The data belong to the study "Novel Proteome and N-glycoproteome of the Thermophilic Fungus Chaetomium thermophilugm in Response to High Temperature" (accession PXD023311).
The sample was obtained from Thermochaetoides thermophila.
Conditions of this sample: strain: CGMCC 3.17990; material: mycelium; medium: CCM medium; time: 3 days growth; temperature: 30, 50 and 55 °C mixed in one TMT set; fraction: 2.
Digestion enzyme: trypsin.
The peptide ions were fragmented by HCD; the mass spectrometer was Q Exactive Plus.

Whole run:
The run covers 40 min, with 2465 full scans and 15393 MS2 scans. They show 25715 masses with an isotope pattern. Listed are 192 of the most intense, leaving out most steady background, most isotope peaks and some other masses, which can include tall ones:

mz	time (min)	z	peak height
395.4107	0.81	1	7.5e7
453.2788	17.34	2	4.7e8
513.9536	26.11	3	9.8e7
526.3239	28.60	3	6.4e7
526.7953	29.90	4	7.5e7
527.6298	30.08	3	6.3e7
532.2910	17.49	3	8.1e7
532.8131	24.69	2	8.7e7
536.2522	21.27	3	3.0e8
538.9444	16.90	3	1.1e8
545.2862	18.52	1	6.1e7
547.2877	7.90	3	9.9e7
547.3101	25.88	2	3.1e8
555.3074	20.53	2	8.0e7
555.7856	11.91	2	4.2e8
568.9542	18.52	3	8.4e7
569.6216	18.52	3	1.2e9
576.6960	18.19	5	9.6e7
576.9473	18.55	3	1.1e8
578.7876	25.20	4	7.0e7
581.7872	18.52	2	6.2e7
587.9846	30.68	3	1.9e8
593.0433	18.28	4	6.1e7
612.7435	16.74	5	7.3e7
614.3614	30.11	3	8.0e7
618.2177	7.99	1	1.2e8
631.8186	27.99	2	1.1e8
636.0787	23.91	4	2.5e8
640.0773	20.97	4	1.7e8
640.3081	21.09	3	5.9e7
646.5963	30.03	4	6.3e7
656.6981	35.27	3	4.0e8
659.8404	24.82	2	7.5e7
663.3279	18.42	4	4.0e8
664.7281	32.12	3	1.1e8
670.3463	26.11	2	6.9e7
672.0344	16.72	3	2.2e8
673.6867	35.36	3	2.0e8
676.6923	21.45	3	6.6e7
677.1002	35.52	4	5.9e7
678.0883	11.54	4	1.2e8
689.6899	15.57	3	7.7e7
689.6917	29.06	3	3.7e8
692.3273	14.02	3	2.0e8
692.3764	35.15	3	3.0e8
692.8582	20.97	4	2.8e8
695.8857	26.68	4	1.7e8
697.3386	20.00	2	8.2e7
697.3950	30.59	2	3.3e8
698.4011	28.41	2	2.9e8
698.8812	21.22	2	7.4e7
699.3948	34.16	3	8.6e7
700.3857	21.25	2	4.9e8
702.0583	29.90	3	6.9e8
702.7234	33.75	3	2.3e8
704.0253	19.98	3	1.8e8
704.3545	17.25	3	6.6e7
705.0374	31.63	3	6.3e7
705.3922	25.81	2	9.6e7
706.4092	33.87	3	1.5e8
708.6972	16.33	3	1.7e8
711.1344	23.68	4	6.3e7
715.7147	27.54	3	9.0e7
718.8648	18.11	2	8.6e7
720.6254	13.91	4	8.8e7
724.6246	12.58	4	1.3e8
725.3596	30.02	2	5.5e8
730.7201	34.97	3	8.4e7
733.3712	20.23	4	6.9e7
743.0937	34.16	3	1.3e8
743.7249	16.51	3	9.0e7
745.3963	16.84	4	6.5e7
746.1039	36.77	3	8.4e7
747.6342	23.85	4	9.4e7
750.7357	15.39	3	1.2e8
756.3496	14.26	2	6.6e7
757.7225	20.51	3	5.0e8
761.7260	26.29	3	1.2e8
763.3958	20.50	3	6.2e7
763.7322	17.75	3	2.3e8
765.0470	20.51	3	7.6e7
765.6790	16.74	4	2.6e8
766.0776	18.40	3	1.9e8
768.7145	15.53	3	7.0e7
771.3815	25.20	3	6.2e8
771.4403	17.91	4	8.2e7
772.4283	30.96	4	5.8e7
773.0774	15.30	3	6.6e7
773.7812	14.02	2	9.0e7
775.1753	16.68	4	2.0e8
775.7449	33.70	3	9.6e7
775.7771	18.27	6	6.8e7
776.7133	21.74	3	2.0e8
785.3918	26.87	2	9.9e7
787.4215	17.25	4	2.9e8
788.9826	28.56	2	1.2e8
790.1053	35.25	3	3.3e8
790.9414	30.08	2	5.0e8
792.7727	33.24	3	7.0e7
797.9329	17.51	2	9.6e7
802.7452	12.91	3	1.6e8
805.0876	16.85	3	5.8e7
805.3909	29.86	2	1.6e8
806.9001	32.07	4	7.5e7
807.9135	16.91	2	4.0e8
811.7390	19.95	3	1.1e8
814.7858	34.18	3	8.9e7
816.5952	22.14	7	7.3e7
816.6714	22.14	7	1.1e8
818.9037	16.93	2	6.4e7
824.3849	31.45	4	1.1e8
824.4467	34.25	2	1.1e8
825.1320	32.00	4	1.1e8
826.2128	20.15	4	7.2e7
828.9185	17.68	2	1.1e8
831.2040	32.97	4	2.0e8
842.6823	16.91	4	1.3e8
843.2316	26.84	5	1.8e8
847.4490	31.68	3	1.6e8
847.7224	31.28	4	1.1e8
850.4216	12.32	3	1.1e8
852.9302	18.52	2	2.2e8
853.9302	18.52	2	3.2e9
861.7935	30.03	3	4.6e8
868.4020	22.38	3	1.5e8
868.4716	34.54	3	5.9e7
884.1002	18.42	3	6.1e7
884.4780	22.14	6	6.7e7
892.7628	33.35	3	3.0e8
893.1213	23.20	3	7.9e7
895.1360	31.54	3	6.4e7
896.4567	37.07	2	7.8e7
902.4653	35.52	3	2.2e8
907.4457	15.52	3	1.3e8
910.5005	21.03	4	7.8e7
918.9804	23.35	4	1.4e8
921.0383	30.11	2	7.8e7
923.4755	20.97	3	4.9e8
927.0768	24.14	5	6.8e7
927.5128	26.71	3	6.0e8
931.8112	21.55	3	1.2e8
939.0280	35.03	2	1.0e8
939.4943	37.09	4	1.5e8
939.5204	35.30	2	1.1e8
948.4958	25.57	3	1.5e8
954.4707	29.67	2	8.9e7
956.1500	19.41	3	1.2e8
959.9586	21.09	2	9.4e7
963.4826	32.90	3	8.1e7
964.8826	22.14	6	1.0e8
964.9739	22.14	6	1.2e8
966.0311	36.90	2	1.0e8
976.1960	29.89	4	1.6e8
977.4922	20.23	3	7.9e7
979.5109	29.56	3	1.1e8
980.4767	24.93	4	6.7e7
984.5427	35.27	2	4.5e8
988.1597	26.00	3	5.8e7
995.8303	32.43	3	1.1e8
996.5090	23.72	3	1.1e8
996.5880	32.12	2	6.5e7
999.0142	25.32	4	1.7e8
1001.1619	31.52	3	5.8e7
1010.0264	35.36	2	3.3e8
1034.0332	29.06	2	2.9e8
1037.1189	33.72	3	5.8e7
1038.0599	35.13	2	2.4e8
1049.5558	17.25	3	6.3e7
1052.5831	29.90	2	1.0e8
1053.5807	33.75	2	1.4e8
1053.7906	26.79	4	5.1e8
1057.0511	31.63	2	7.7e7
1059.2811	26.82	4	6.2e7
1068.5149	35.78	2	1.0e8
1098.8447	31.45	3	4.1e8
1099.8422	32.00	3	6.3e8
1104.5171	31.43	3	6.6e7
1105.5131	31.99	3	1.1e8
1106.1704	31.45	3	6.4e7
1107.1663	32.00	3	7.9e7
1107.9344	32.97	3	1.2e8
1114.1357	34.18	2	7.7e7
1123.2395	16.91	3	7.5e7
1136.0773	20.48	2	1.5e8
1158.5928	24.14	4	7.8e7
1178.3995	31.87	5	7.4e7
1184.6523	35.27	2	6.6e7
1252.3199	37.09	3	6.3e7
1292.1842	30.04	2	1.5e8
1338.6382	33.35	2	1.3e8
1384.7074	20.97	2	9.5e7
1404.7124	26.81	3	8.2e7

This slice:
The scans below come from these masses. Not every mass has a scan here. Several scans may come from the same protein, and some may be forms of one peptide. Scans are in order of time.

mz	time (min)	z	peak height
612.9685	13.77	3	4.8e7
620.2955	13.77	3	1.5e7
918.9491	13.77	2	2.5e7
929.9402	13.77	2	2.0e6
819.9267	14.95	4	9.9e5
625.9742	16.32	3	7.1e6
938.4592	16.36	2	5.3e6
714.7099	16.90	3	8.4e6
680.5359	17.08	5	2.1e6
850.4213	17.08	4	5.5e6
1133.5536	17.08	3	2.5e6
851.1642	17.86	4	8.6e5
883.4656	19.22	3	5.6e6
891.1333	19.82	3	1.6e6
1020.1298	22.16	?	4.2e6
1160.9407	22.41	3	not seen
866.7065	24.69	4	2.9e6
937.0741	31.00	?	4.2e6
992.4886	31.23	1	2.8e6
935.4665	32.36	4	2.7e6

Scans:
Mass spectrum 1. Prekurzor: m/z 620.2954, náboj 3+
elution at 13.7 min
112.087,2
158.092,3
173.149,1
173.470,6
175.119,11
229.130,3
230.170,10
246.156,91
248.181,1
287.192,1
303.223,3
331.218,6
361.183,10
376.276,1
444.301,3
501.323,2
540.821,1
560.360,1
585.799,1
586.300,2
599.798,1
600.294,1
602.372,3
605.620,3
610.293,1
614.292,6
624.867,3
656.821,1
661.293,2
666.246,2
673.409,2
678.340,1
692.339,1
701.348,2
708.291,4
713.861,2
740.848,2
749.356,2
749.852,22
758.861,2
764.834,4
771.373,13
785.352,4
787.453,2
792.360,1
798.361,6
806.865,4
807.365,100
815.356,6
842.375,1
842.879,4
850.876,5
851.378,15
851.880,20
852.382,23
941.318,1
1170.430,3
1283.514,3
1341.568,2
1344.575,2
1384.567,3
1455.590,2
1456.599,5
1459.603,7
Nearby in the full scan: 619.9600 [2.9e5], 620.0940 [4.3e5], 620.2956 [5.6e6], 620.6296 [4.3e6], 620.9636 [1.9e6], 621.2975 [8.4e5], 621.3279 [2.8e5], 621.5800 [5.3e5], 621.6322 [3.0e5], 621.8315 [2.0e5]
Likeliest peptide: [+229.1629]-TLGTAGGSSSQGGADDAR plus a sodium ion in place of a proton (+21.982 Da), site not determined
Posterior probability: 90%
Fragment annotation: {"y2": 246.156, "y1": 175.119, "cleaved tag": 230.170, "y3": 361.183, "precursor-H2O+++": 614.292, "b1": 331.218, "y17++": 764.834, "y16++": 708.291, "y2-NH3": 229.130, "b4": 602.372, "y1-NH3": 158.092, "a1": 303.223, "b2": 444.301, "b3": 501.323, "b7": 787.453, "y7-NH3": 666.246, "b5": 673.409, "immonium R-NH3": 112.087}

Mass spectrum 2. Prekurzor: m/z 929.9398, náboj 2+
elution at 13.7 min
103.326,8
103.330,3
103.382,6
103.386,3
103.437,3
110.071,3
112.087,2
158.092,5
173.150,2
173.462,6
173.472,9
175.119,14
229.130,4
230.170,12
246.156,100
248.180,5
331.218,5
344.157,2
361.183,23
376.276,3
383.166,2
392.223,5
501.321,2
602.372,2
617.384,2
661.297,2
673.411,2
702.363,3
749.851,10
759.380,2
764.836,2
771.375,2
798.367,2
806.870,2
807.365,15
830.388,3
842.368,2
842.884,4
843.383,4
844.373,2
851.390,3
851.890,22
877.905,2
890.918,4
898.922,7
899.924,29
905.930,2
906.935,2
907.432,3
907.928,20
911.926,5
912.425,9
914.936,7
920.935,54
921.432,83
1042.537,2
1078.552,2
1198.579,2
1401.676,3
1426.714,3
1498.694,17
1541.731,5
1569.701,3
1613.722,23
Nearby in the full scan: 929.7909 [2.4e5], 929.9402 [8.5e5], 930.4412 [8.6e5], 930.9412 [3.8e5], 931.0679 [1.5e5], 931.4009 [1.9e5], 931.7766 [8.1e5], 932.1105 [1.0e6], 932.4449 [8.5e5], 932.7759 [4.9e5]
Same neutral mass and time as scan 1, whose b3, b4, b5, y2, y3 and y17++ are here too. So it is probably the same peptide, although on its own this scan gives no match.
Likeliest peptide: unknown

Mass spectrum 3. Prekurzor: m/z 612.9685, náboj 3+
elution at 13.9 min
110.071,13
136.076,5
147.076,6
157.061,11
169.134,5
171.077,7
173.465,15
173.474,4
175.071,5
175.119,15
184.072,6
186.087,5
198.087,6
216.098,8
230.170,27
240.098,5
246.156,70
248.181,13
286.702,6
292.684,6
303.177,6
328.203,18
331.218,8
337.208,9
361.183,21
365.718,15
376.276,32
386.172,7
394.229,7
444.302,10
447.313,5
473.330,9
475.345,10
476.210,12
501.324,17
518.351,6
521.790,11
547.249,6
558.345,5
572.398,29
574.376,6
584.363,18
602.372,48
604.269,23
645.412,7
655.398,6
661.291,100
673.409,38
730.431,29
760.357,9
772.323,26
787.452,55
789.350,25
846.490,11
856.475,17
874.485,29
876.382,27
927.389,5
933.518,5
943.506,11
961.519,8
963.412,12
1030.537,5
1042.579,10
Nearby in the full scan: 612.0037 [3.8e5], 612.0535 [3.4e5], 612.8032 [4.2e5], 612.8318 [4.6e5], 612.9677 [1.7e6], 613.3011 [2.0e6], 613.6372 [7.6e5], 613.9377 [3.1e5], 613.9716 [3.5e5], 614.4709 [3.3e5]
Compared with scan 1, this peptide measures about 21.98 Da lighter. Shared peaks include that scan's b2, b3, b4, b5, b7, y1, y2 and y3.
Likeliest peptide: [+229.1629]-TLGTAGGSSSQGGADDAR
Posterior probability: 99%
Fragment annotation: {"y7": 661.291, "y2": 246.156, "b7": 787.452, "b4": 602.372, "b5": 673.409, "b8": 874.485, "b6": 730.431, "y9": 876.382, "cleaved tag": 230.170, "y8-NH3": 772.323, "y8": 789.350, "y6": 604.269, "y3": 361.183, "b4-H2O": 584.363, "b8-H2O": 856.475, "b3": 501.324, "y1": 175.119, "y4": 476.210, "y10": 963.412, "b9-H2O": 943.506, "SS-H2O internal": 157.061, "a8": 846.490, "b2": 444.302, "a3": 473.330, "b1": 331.218, "SQ internal": 216.098, "b9": 961.519, "y8-H2O++": 386.172, "a5": 645.412, "a4": 574.376, "SS-CO internal": 147.076, "y5": 547.249, "b5-H2O": 655.398, "SQ-H2O internal": 198.087, "a9": 933.518, "QG internal": 186.087, "SS internal": 175.071, "b10-H2O": 1030.537}

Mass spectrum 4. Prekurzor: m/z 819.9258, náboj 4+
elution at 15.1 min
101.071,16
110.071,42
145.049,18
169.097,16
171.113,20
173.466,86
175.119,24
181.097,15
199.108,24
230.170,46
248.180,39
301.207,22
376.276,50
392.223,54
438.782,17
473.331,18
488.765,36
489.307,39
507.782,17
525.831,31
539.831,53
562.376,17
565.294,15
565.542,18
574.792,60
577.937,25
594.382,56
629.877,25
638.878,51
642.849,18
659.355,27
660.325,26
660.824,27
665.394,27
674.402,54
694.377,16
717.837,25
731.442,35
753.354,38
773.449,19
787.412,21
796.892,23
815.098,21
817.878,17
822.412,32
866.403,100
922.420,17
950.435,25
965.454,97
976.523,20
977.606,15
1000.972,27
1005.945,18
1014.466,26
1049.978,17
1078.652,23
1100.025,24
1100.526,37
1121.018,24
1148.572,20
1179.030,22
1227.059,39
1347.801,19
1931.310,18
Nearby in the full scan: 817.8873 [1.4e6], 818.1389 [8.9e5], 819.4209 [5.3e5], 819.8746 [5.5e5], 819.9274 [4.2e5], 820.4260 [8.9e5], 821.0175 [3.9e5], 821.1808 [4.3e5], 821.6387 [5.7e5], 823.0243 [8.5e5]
Likeliest peptide: [+229.1629]-K[+229.1629]STTTTPTAPTPEANGN[+0.9840]GDGEREEK[+229.1629]
Posterior probability: 70%
Could also be: [+229.1629]-K[+229.1629]STTTTPTAPTPEAN[+0.9840]GNGDGEREEK[+229.1629] (30%)
The peaks do not settle the modification site.
Fragment annotation (best match): {"y14++": 866.403, "y16++": 965.454, "y8++": 574.792, "b9++": 674.402, "b6++": 539.831, "b8++": 638.878, "y1": 376.276, "cleaved tag": 230.170, "b5++": 489.307, "y12++": 753.354, "y19++ M+1": 1100.526, "y6++": 488.765, "b9-H2O++": 665.394, "y17++": 1000.972, "y10++": 660.824, "y14+++": 577.937, "b8-H2O++": 629.877, "y11++": 717.837, "TP internal": 199.108, "y19++": 1100.025, "b6": 1078.652, "y6": 976.523, "y8": 1148.572, "TP-CO internal": 171.113, "b9": 1347.801, "b11++": 773.449, "y13++": 817.878, "b4++": 438.782, "AP internal": 169.097, "b5": 977.606, "TP-H2O internal": 181.097, "PTAPTP internal": 565.294}

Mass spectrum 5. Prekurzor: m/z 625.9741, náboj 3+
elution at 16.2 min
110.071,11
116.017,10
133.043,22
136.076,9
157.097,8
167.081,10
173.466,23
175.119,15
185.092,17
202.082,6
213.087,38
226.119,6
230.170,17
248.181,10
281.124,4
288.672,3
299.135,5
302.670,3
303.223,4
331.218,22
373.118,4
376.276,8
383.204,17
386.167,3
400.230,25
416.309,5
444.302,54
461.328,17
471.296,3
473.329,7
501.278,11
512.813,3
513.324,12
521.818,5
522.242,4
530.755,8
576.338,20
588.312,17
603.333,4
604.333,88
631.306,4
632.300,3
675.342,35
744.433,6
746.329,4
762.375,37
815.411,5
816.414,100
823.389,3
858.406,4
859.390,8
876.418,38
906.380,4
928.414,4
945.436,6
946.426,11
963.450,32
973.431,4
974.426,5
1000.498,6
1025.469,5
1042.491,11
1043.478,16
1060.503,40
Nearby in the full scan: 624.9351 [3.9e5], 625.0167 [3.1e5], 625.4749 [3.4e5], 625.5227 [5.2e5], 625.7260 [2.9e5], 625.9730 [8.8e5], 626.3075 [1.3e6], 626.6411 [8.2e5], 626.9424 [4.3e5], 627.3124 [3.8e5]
Likeliest peptide: [+229.1629]-TLC[+57.0215]PDPSNSSSTPQR
Posterior probability: 99%
Fragment annotation: {"b5": 816.414, "b3": 604.333, "b2": 444.302, "y10": 1060.503, "y8": 876.418, "PD internal": 213.087, "y7": 762.375, "y6": 675.342, "y9": 963.450, "y3": 400.230, "b1": 331.218, "immonium C(cam)": 133.043, "a3": 576.338, "PS internal": 185.092, "cleaved tag": 230.170, "y3-NH3": 383.204, "y5": 588.312, "y10-NH3": 1043.478, "y1": 175.119, "y10-H2O": 1042.491, "y4": 501.278, "y9-NH3": 946.426, "PS-H2O internal": 167.081, "y8-NH3": 859.390, "y10++": 530.755, "PS-CO internal": 157.097, "y9-H2O": 945.436, "PQ internal": 226.119, "b7": 1000.498, "SN internal": 202.082, "a2": 416.309, "PSN internal": 299.135, "y10-NH3++": 522.242, "PSN-H2O internal": 281.124, "y8-H2O": 858.406, "a1": 303.223, "C[+57.0215]PD internal": 373.118, "PSNS internal": 386.167}

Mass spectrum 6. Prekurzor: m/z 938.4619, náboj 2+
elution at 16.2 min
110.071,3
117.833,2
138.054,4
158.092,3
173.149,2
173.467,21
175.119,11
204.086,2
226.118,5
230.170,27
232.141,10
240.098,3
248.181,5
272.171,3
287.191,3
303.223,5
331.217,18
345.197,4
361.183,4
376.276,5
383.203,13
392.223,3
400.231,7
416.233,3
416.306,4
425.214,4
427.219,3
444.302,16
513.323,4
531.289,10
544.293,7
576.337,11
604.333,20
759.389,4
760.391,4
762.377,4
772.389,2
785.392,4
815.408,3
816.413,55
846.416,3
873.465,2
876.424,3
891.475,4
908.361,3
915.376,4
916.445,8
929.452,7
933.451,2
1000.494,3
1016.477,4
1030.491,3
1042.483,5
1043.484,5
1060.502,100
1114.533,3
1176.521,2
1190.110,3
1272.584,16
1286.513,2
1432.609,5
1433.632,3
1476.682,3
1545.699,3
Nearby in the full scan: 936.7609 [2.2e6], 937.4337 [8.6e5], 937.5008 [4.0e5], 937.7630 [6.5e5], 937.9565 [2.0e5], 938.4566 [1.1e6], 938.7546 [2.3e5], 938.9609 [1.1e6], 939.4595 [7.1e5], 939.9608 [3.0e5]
The same neutral mass as scan 5, at another charge and at about the same time. The peaks in common include that scan's b3, b5, b7, y1, y3, y7, y8 and y10.
Likeliest peptide: [+229.1629]-TLC[+57.0215]PDPSNSSSTPQR
Posterior probability: 99%
Fragment annotation: {"y10": 1060.502, "b5": 816.413, "cleaved tag": 230.170, "b3": 604.333, "b1": 331.217, "y12": 1272.584, "b2": 444.302, "y3-NH3": 383.203, "y1": 175.119, "a3": 576.337, "precursor-H2O++": 929.452, "y3": 400.231, "y10-NH3": 1043.484, "PQ internal": 226.118, "y10-H2O": 1042.483, "y13": 1432.609, "a1": 303.223, "y7": 762.377, "a2": 416.306, "y14": 1545.699, "y8": 876.424, "y1-NH3": 158.092, "b7": 1000.494, "b8": 1114.533, "b12": 1476.682}

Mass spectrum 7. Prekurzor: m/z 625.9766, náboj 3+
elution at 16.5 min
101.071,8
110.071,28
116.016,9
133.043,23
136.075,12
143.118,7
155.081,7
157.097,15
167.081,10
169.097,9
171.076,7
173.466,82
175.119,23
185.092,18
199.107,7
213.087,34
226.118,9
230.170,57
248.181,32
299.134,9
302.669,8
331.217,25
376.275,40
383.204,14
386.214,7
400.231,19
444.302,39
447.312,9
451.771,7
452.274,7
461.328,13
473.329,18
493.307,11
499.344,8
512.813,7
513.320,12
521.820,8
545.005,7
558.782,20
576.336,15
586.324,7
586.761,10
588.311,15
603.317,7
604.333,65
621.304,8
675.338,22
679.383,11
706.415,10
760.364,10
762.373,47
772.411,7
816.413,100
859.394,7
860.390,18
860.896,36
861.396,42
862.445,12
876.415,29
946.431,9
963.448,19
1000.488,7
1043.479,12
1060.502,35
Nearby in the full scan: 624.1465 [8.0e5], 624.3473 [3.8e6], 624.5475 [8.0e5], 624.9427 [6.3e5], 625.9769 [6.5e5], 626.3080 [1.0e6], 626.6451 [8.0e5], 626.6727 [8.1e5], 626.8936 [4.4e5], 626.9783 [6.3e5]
The same neutral mass as scan 6, in a different charge state and at about the same time. Shared peaks include that scan's b3, b5, b7, y1, y3, y7, y8 and y10.
Likeliest peptide: [+229.1629]-TLC[+57.0215]PDPSNSSSTPQR
Posterior probability: 99%
Fragment annotation: {"b5": 816.413, "b3": 604.333, "cleaved tag": 230.170, "y7": 762.373, "b2": 444.302, "y10": 1060.502, "PD internal": 213.087, "y8": 876.415, "b1": 331.217, "y1": 175.119, "immonium C(cam)": 133.043, "y6": 675.338, "y3": 400.231, "y9": 963.448, "PS internal": 185.092, "a3": 576.336, "y5": 588.311, "PS-CO internal": 157.097, "y3-NH3": 383.204, "y10-NH3": 1043.479, "PS-H2O internal": 167.081, "PQ internal": 226.118, "PSN internal": 299.134, "y9-NH3": 946.431, "immonium Q": 101.071, "y8-NH3": 859.394, "b3-H2O": 586.324, "b7": 1000.488, "TP internal": 199.107}

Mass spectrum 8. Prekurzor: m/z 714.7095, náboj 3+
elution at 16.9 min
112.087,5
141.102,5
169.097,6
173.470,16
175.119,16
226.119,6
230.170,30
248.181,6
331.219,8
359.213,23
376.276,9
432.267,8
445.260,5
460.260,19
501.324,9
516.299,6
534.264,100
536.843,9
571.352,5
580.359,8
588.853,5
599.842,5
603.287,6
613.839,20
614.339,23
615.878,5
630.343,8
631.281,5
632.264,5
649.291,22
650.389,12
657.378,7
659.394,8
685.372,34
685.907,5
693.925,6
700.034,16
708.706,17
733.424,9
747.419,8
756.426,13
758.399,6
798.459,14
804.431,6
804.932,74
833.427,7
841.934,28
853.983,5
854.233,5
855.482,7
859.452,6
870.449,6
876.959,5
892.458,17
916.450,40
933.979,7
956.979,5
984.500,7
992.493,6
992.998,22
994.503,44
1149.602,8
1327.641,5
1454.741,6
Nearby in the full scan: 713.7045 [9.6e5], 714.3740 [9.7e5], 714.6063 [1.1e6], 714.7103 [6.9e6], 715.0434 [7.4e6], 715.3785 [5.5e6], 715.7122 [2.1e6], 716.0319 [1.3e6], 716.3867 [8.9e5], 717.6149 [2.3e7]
Likeliest peptide: [+229.1629]-ETPGAIGSQRPGLN[+0.9840]GSNTR
Posterior probability: 99%
Fragment annotation: {"y5": 534.264, "b14++": 804.932, "y9": 916.450, "b5": 685.372, "cleaved tag": 230.170, "y17++": 841.934, "b4": 614.339, "b1": 359.213, "y6": 649.291, "b10++": 613.839, "b2": 460.260, "precursor-H2O+++": 708.706, "y18++": 892.458, "y1": 175.119, "b6": 798.459, "b13++": 747.419, "a1": 331.219, "a2": 432.267, "b17++": 933.979, "b18++": 984.500, "a5": 657.378, "b7": 855.482, "PGA internal": 226.119, "immonium R-NH3": 112.087, "y13-NH3": 1327.641, "b16++": 876.959, "y6-NH3": 632.264, "y6-H2O": 631.281}

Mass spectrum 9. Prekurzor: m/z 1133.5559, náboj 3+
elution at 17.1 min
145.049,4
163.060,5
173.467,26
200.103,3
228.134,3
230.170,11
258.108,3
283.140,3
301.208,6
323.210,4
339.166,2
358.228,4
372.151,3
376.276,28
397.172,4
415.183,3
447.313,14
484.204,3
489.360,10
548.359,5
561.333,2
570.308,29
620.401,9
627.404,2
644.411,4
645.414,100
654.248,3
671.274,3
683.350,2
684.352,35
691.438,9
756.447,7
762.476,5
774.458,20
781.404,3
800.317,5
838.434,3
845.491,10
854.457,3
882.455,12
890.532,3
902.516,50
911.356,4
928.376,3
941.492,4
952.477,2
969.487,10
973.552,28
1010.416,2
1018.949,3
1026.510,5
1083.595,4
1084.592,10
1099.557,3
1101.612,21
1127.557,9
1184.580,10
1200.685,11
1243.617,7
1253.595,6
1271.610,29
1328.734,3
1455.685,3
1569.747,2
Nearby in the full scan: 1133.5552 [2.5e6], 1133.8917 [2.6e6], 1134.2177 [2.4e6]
Likeliest peptide: [+229.1629]-AGPDNPTSGTGSPSNSGNNEQVQAGAEPTAK[+229.1629]
Posterior probability: 99%
Fragment annotation: {"y4": 645.414, "y7": 902.516, "b5": 684.352, "b4": 570.308, "b12": 1271.610, "y8": 973.552, "y1": 376.276, "y9": 1101.612, "y5": 774.458, "y2": 447.313, "b7": 882.455, "cleaved tag": 230.170, "y10": 1200.685, "b11": 1184.580, "y9-NH3": 1084.592, "b8": 969.487, "y6": 845.491, "b10": 1127.557, "y5-H2O": 756.447, "a12": 1243.617, "b1": 301.208, "b12-H2O": 1253.595, "b9": 1026.510, "y3": 548.359, "b2": 358.228, "y4++": 323.210, "a8": 941.492, "y9-H2O": 1083.595, "QV internal": 228.134, "a10": 1099.557, "b6": 781.404, "NEQ internal": 372.151, "EQ internal": 258.108, "y11": 1328.734, "b14": 1455.685, "a7": 854.457, "QA internal": 200.103, "b15": 1569.747, "y4-H2O": 627.404}

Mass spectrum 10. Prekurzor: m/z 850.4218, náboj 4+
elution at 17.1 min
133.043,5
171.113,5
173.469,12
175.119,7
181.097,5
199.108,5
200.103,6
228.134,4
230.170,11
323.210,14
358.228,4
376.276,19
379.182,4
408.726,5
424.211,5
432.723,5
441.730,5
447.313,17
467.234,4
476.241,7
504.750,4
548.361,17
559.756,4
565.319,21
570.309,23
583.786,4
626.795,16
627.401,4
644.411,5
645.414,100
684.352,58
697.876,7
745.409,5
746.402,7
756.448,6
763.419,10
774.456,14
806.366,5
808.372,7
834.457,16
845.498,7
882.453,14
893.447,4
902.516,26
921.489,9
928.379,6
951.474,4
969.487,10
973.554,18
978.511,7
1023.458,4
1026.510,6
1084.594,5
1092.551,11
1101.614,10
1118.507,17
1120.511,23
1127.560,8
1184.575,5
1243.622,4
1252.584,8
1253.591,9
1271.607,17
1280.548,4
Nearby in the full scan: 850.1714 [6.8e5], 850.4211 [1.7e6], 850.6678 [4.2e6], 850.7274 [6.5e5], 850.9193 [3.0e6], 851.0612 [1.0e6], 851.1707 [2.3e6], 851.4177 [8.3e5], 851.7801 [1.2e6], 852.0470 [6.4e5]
The same neutral mass as scan 9, at another charge and at about the same time. Shared peaks include scan 9's y3, y4, y4++, y5, y6, y7, y8 and y9.
Likeliest peptide: [+229.1629]-AGPDNPTSGTGSPSNSGNNEQVQAGAEPTAK[+229.1629]
Posterior probability: 99%
Fragment annotation: {"y4": 645.414, "b5": 684.352, "y7": 902.516, "b4": 570.309, "y1": 376.276, "y8": 973.554, "b12": 1271.607, "y2": 447.313, "y3": 548.361, "y4++": 323.210, "y5": 774.456, "b7": 882.453, "cleaved tag": 230.170, "b8": 969.487, "y9": 1101.614, "b12-H2O": 1253.591, "b10": 1127.560, "y6": 845.498, "QA internal": 200.103, "b9": 1026.510, "y5-H2O": 756.448, "PT-CO internal": 171.113, "PT-H2O internal": 181.097, "y9-NH3": 1084.594, "PT internal": 199.108, "b11": 1184.575, "b2": 358.228, "QV internal": 228.134, "y4-H2O": 627.401, "b8-H2O": 951.474}

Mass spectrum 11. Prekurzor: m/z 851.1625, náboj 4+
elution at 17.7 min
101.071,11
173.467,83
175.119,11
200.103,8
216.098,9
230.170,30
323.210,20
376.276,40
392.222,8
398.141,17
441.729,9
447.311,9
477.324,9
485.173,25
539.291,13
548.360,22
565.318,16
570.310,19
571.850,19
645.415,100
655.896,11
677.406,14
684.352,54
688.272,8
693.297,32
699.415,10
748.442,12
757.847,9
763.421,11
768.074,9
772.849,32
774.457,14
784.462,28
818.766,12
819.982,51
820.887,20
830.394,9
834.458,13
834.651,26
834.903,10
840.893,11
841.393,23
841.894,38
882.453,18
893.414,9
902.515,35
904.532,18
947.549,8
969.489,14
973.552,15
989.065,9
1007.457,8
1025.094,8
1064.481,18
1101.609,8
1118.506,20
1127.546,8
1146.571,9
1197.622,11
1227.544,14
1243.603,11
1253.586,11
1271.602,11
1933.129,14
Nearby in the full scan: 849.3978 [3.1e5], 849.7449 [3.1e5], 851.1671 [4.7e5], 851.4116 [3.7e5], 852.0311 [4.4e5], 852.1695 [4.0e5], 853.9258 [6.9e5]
Likeliest peptide: [+229.1629]-AGPDNPTSGTGSPSN[+0.9840]SGNNEQVQAGAEPTAK[+229.1629] as its M+2 isotope
Posterior probability: 25%
Could also be: [+229.1629]-AGPDNPTSGTGSPSNSGN[+0.9840]NEQVQAGAEPTAK[+229.1629] as its M+2 isotope (25%); [+229.1629]-AGPDNPTSGTGSPSNSGNN[+0.9840]EQVQAGAEPTAK[+229.1629] as its M+2 isotope (25%); [+229.1629]-AGPDNPTSGTGSPSNSGNNEQ[+0.9840]VQAGAEPTAK[+229.1629] as its M+2 isotope (5%)
Fragment annotation (best match): {"y4": 645.415, "b5": 684.352, "y1": 376.276, "y7": 902.515, "cleaved tag": 230.170, "y3": 548.360, "y4++": 323.210, "b4": 570.310, "b7": 882.453, "y8": 973.552, "y5": 774.457, "b8": 969.489, "b12-H2O": 1253.586, "b12": 1271.602, "immonium Q": 101.071, "y2": 447.311, "GTG internal": 216.098, "b10": 1127.546, "y9": 1101.609, "AGA internal": 200.103}

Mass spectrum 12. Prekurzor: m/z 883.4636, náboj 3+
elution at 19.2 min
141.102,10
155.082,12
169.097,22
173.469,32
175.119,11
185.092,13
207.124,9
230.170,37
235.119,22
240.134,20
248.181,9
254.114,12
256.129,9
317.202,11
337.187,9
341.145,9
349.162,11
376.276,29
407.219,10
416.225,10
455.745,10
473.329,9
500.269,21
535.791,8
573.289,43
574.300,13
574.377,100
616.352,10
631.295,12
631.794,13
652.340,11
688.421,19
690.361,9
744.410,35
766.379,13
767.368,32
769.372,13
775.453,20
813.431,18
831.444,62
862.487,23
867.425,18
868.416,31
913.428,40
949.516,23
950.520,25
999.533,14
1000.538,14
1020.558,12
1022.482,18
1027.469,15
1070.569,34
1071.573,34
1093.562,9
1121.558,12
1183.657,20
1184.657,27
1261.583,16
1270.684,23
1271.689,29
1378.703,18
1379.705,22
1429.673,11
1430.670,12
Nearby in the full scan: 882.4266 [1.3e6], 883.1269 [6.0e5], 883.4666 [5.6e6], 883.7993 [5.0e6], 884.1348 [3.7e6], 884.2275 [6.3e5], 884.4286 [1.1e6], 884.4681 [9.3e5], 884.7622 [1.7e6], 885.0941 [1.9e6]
Likeliest peptide: [+229.1629]-SPTTQSPAALSPSSSASSSNPTK[+229.1629]
Posterior probability: 99%
Fragment annotation: {"y3": 574.377, "b6": 831.444, "cleaved tag": 230.170, "b5": 744.410, "b9 M+1": 1071.573, "b9": 1070.569, "b11 M+1": 1271.689, "y1": 376.276, "b10 M+1": 1184.657, "y7 M+1": 950.520, "y6": 862.487, "y7": 949.516, "b11": 1270.684, "y12 M+1": 1379.705, "b10": 1183.657, "PAA internal": 240.134, "y5": 775.453, "y4": 688.421, "y12": 1378.703, "b6-H2O": 813.431, "b8 M+1": 1000.538, "b8": 999.533, "y8": 1020.558, "b1": 317.202, "b4": 616.352, "SPA internal": 256.129}

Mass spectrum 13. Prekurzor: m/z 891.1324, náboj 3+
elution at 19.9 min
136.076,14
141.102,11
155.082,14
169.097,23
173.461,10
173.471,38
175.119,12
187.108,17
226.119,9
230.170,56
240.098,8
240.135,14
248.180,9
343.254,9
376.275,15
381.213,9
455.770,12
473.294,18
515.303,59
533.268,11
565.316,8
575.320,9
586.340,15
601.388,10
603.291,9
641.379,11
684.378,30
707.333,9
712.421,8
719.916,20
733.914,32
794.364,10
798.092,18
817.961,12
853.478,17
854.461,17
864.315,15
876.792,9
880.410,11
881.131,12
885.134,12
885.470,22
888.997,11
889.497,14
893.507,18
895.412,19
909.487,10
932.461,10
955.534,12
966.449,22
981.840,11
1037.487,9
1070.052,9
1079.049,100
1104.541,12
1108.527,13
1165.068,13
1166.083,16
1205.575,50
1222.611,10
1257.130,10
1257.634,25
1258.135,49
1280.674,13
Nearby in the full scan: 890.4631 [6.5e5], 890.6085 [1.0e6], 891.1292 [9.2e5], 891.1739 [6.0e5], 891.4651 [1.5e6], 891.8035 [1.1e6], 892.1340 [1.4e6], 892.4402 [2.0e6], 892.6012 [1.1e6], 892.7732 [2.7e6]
Likeliest peptide: [+229.1629]-LGDAPARPSSVSVPAAATSSSPSSSR
Posterior probability: 99%
Fragment annotation: {"y23++": 1079.049, "b3": 515.303, "cleaved tag": 230.170, "y13": 1205.575, "b13++": 733.914, "b12++": 684.378, "AP internal": 169.097, "precursor-H2O+++ M+1": 885.470, "y10": 966.449, "y9": 895.412, "b7-NH3": 893.507, "b16++": 853.478, "SV internal": 187.108, "b4": 586.340, "b17++ M+1": 889.497, "APA internal": 240.135, "y25++": 1165.068, "y12": 1108.527, "b15++": 817.961, "y1": 175.119, "b7++": 455.770, "precursor-H2O+++": 885.134, "AP-CO internal": 141.102, "b17++": 888.997, "y5": 533.268, "y8": 794.364, "b1": 343.254, "y11": 1037.487, "y7": 707.333, "y13++": 603.291}

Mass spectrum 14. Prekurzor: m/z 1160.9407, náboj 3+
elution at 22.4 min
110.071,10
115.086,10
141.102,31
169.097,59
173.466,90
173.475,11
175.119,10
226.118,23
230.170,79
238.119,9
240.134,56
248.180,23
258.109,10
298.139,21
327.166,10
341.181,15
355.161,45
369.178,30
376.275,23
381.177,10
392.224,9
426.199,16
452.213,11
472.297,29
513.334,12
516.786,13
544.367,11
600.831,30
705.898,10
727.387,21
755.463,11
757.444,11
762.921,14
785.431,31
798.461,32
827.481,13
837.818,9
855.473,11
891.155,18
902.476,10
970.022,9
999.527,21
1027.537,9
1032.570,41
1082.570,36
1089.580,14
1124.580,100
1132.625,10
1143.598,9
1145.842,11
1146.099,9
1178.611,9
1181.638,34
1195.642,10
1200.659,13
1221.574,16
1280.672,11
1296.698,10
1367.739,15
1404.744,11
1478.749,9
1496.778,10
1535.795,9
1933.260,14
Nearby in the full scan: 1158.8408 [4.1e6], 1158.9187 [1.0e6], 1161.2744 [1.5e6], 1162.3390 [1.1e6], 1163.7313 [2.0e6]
Likeliest peptide: [+229.1629]-IEPGTAPHPAPLNTTM[+15.9949]AGPTGVPSAAAPAQNAAR as its M+1 isotope
Posterior probability: 90%
Fragment annotation: {"y12": 1124.580, "cleaved tag": 230.170, "AAP internal": 240.134, "b8": 1032.570, "b6": 798.461, "b10++": 600.831, "b2": 472.297, "AGP internal": 226.118, "y7": 727.387, "GVPS internal": 341.181, "b13++": 762.921, "b8++": 516.786, "b10": 1200.659, "y14": 1280.672, "PGTA internal": 327.166, "immonium H": 110.071, "y1": 175.119, "b12++": 705.898, "y17": 1535.795, "y11": 1027.537, "b22++": 1178.611}

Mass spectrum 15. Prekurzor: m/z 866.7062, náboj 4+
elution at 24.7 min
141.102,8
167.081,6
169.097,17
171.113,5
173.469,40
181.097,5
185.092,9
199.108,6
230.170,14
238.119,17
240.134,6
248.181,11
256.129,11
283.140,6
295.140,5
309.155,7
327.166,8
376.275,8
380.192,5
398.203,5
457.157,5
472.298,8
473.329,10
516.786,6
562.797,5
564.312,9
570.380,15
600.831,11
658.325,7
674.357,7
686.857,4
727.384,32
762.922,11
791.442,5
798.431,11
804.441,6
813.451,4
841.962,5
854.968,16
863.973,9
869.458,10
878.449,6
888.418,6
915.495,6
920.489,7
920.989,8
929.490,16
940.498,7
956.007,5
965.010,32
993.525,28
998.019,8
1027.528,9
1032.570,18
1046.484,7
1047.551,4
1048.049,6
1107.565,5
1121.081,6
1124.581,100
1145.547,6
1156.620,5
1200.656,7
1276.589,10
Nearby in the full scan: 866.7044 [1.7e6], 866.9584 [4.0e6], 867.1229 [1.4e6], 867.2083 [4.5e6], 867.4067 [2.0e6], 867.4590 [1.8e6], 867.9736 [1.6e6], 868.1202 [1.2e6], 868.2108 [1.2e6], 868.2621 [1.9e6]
Likeliest peptide: [+229.1629]-IEPGTAPHPAPLNTTMAGPTGVPSAAAPAQNAAR
Posterior probability: 90%
Fragment annotation: {"y12": 1124.581, "b17++": 965.010, "y7": 727.384, "b18++": 993.525, "b8": 1032.570, "AP internal": 169.097, "PGT-H2O internal": 238.119, "b15-H2O++": 854.968, "b16++": 929.490, "cleaved tag": 230.170, "b13++": 762.922, "PGT internal": 256.129, "y8": 798.431, "b10++": 600.831, "y9": 869.458, "b15++": 863.973, "PS internal": 185.092, "y11": 1027.528, "b16-H2O++ M+1": 920.989, "PGTA internal": 327.166, "b2": 472.298, "AP-CO internal": 141.102, "PLNTTM internal": 658.325, "b10": 1200.656, "y10": 940.498, "b16-H2O++": 920.489, "b21++": 1121.081, "b8++": 516.786, "AAP internal": 240.134, "PT internal": 199.108, "b14-H2O++": 804.441, "PS-H2O internal": 167.081, "PSAAA internal": 398.203, "y12-NH3": 1107.565, "PT-H2O internal": 181.097, "PT-CO internal": 171.113, "b17-H2O++": 956.007, "y12++": 562.797, "b14++": 813.451}

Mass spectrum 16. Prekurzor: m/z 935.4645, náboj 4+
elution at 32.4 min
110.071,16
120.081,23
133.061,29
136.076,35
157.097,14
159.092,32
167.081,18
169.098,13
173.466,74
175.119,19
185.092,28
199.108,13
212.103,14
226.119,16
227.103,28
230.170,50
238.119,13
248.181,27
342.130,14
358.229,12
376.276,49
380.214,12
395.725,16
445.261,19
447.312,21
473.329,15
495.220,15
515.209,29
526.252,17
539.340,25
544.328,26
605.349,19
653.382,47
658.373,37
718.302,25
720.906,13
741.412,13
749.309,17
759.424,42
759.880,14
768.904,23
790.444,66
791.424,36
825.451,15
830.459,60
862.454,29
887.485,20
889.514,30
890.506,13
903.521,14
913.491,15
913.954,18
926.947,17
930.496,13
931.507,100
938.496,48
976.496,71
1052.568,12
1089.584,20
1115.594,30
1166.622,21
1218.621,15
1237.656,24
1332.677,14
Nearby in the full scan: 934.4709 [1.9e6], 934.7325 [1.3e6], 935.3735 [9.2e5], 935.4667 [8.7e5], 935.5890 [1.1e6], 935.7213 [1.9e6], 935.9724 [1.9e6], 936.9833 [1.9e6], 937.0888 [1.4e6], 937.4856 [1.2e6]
Likeliest peptide: [+229.1629]-QSVNTATPSPSAGTGYDPEIADIANYVHNYK[+229.1629]
Posterior probability: 90%
Fragment annotation: {"b7": 931.507, "y4": 790.444, "b6": 830.459, "cleaved tag": 230.170, "y1": 376.276, "y14++": 938.496, "y3": 653.382, "b5": 759.424, "b4": 658.373, "immonium Y": 136.076, "b9": 1115.594, "y5": 889.514, "PE internal": 227.103, "PS internal": 185.092, "b3": 544.328, "y2": 539.340, "y8": 1237.656, "y11++": 768.904, "y7": 1166.622, "b2": 445.261, "PS-H2O internal": 167.081, "PEIAD internal": 526.252, "y4++": 395.725, "immonium H": 110.071, "y12++": 825.451, "b7-H2O": 913.491, "PS-CO internal": 157.097, "DPE internal": 342.130, "b5-H2O": 741.412, "TP internal": 199.108, "y6": 1052.568, "b1": 358.229}

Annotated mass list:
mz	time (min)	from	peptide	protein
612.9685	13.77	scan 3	[+229.1629]-TLGTAGGSSSQGGADDAR	Uncharacterized protein (G0S0C9)
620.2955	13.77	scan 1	[+229.1629]-TLGTAGGSSSQGGADDAR + a sodium ion in place of a proton (+21.982 Da) (site open)	Uncharacterized protein (G0S0C9)
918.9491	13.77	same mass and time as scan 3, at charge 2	[+229.1629]-TLGTAGGSSSQGGADDAR	Uncharacterized protein (G0S0C9)
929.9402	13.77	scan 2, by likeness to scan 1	[+229.1629]-TLGTAGGSSSQGGADDAR and a sodium ion in place of a proton (+21.982 Da), position not fixed by the fragments	Uncharacterized protein (G0S0C9)
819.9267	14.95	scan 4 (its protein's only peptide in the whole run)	[+229.1629]-K[+229.1629]STTTTPTAPTPEANGN[+0.9840]GDGEREEK[+229.1629] (site uncertain)	Nudix hydrolase domain-containing protein (G0SCC3) (rests on one peptide)
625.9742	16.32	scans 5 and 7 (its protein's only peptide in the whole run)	[+229.1629]-TLC[+57.0215]PDPSNSSSTPQR	Ribosomal RNA-processing protein 43 (G0S1P1) (rests on one peptide)
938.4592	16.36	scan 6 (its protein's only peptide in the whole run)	[+229.1629]-TLC[+57.0215]PDPSNSSSTPQR	Ribosomal RNA-processing protein 43 (G0S1P1) (rests on one peptide)
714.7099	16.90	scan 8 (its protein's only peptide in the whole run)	[+229.1629]-ETPGAIGSQRPGLN[+0.9840]GSNTR	Uncharacterized protein (G0RYR7) (rests on one peptide)
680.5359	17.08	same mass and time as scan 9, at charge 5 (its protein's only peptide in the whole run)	[+229.1629]-AGPDNPTSGTGSPSNSGNNEQVQAGAEPTAK[+229.1629]	GRIP domain-containing protein (G0S0U9) (rests on one peptide)
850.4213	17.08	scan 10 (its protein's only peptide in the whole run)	[+229.1629]-AGPDNPTSGTGSPSNSGNNEQVQAGAEPTAK[+229.1629]	GRIP domain-containing protein (G0S0U9) (rests on one peptide)
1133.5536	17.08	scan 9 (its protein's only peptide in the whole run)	[+229.1629]-AGPDNPTSGTGSPSNSGNNEQVQAGAEPTAK[+229.1629]	GRIP domain-containing protein (G0S0U9) (rests on one peptide)
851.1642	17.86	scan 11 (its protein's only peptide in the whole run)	[+229.1629]-AGPDNPTSGTGSPSN[+0.9840]SGNNEQVQAGAEPTAK[+229.1629] as its M+2 isotope (uncertain)	GRIP domain-containing protein (G0S0U9) (rests on one peptide)
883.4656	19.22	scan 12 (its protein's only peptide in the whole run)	[+229.1629]-SPTTQSPAALSPSSSASSSNPTK[+229.1629]	Nudix hydrolase domain-containing protein (G0SCC3) (rests on one peptide)
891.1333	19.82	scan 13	[+229.1629]-LGDAPARPSSVSVPAAATSSSPSSSR	Uncharacterized protein (G0S0C9)
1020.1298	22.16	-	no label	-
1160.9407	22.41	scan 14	[+229.1629]-IEPGTAPHPAPLNTTM[+15.9949]AGPTGVPSAAAPAQNAAR as its M+1 isotope	Transcription initiation factor TFIID subunit 12 domain-containing protein (G0S2A1)
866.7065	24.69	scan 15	[+229.1629]-IEPGTAPHPAPLNTTMAGPTGVPSAAAPAQNAAR	Transcription initiation factor TFIID subunit 12 domain-containing protein (G0S2A1)
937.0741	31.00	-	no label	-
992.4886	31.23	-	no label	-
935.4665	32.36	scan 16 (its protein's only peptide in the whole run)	[+229.1629]-QSVNTATPSPSAGTGYDPEIADIANYVHNYK[+229.1629]	2-methylcitrate dehydratase-like protein (G0S1D1) (rests on one peptide)

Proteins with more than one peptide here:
- Scans 1, 3 and 13: 2 peptides of Uncharacterized protein (CTHT_0009570, G0S0C9, Chaetomium thermophilum). These scans cover residues 19-44 and 52-69 of its 128 residues.
- Scans 4 and 12: 2 peptides of Nudix hydrolase domain-containing protein (CTHT_0056710, G0SCC3, Chaetomium thermophilum). These scans cover residues 220-242 and 334-358 of its 454 residues.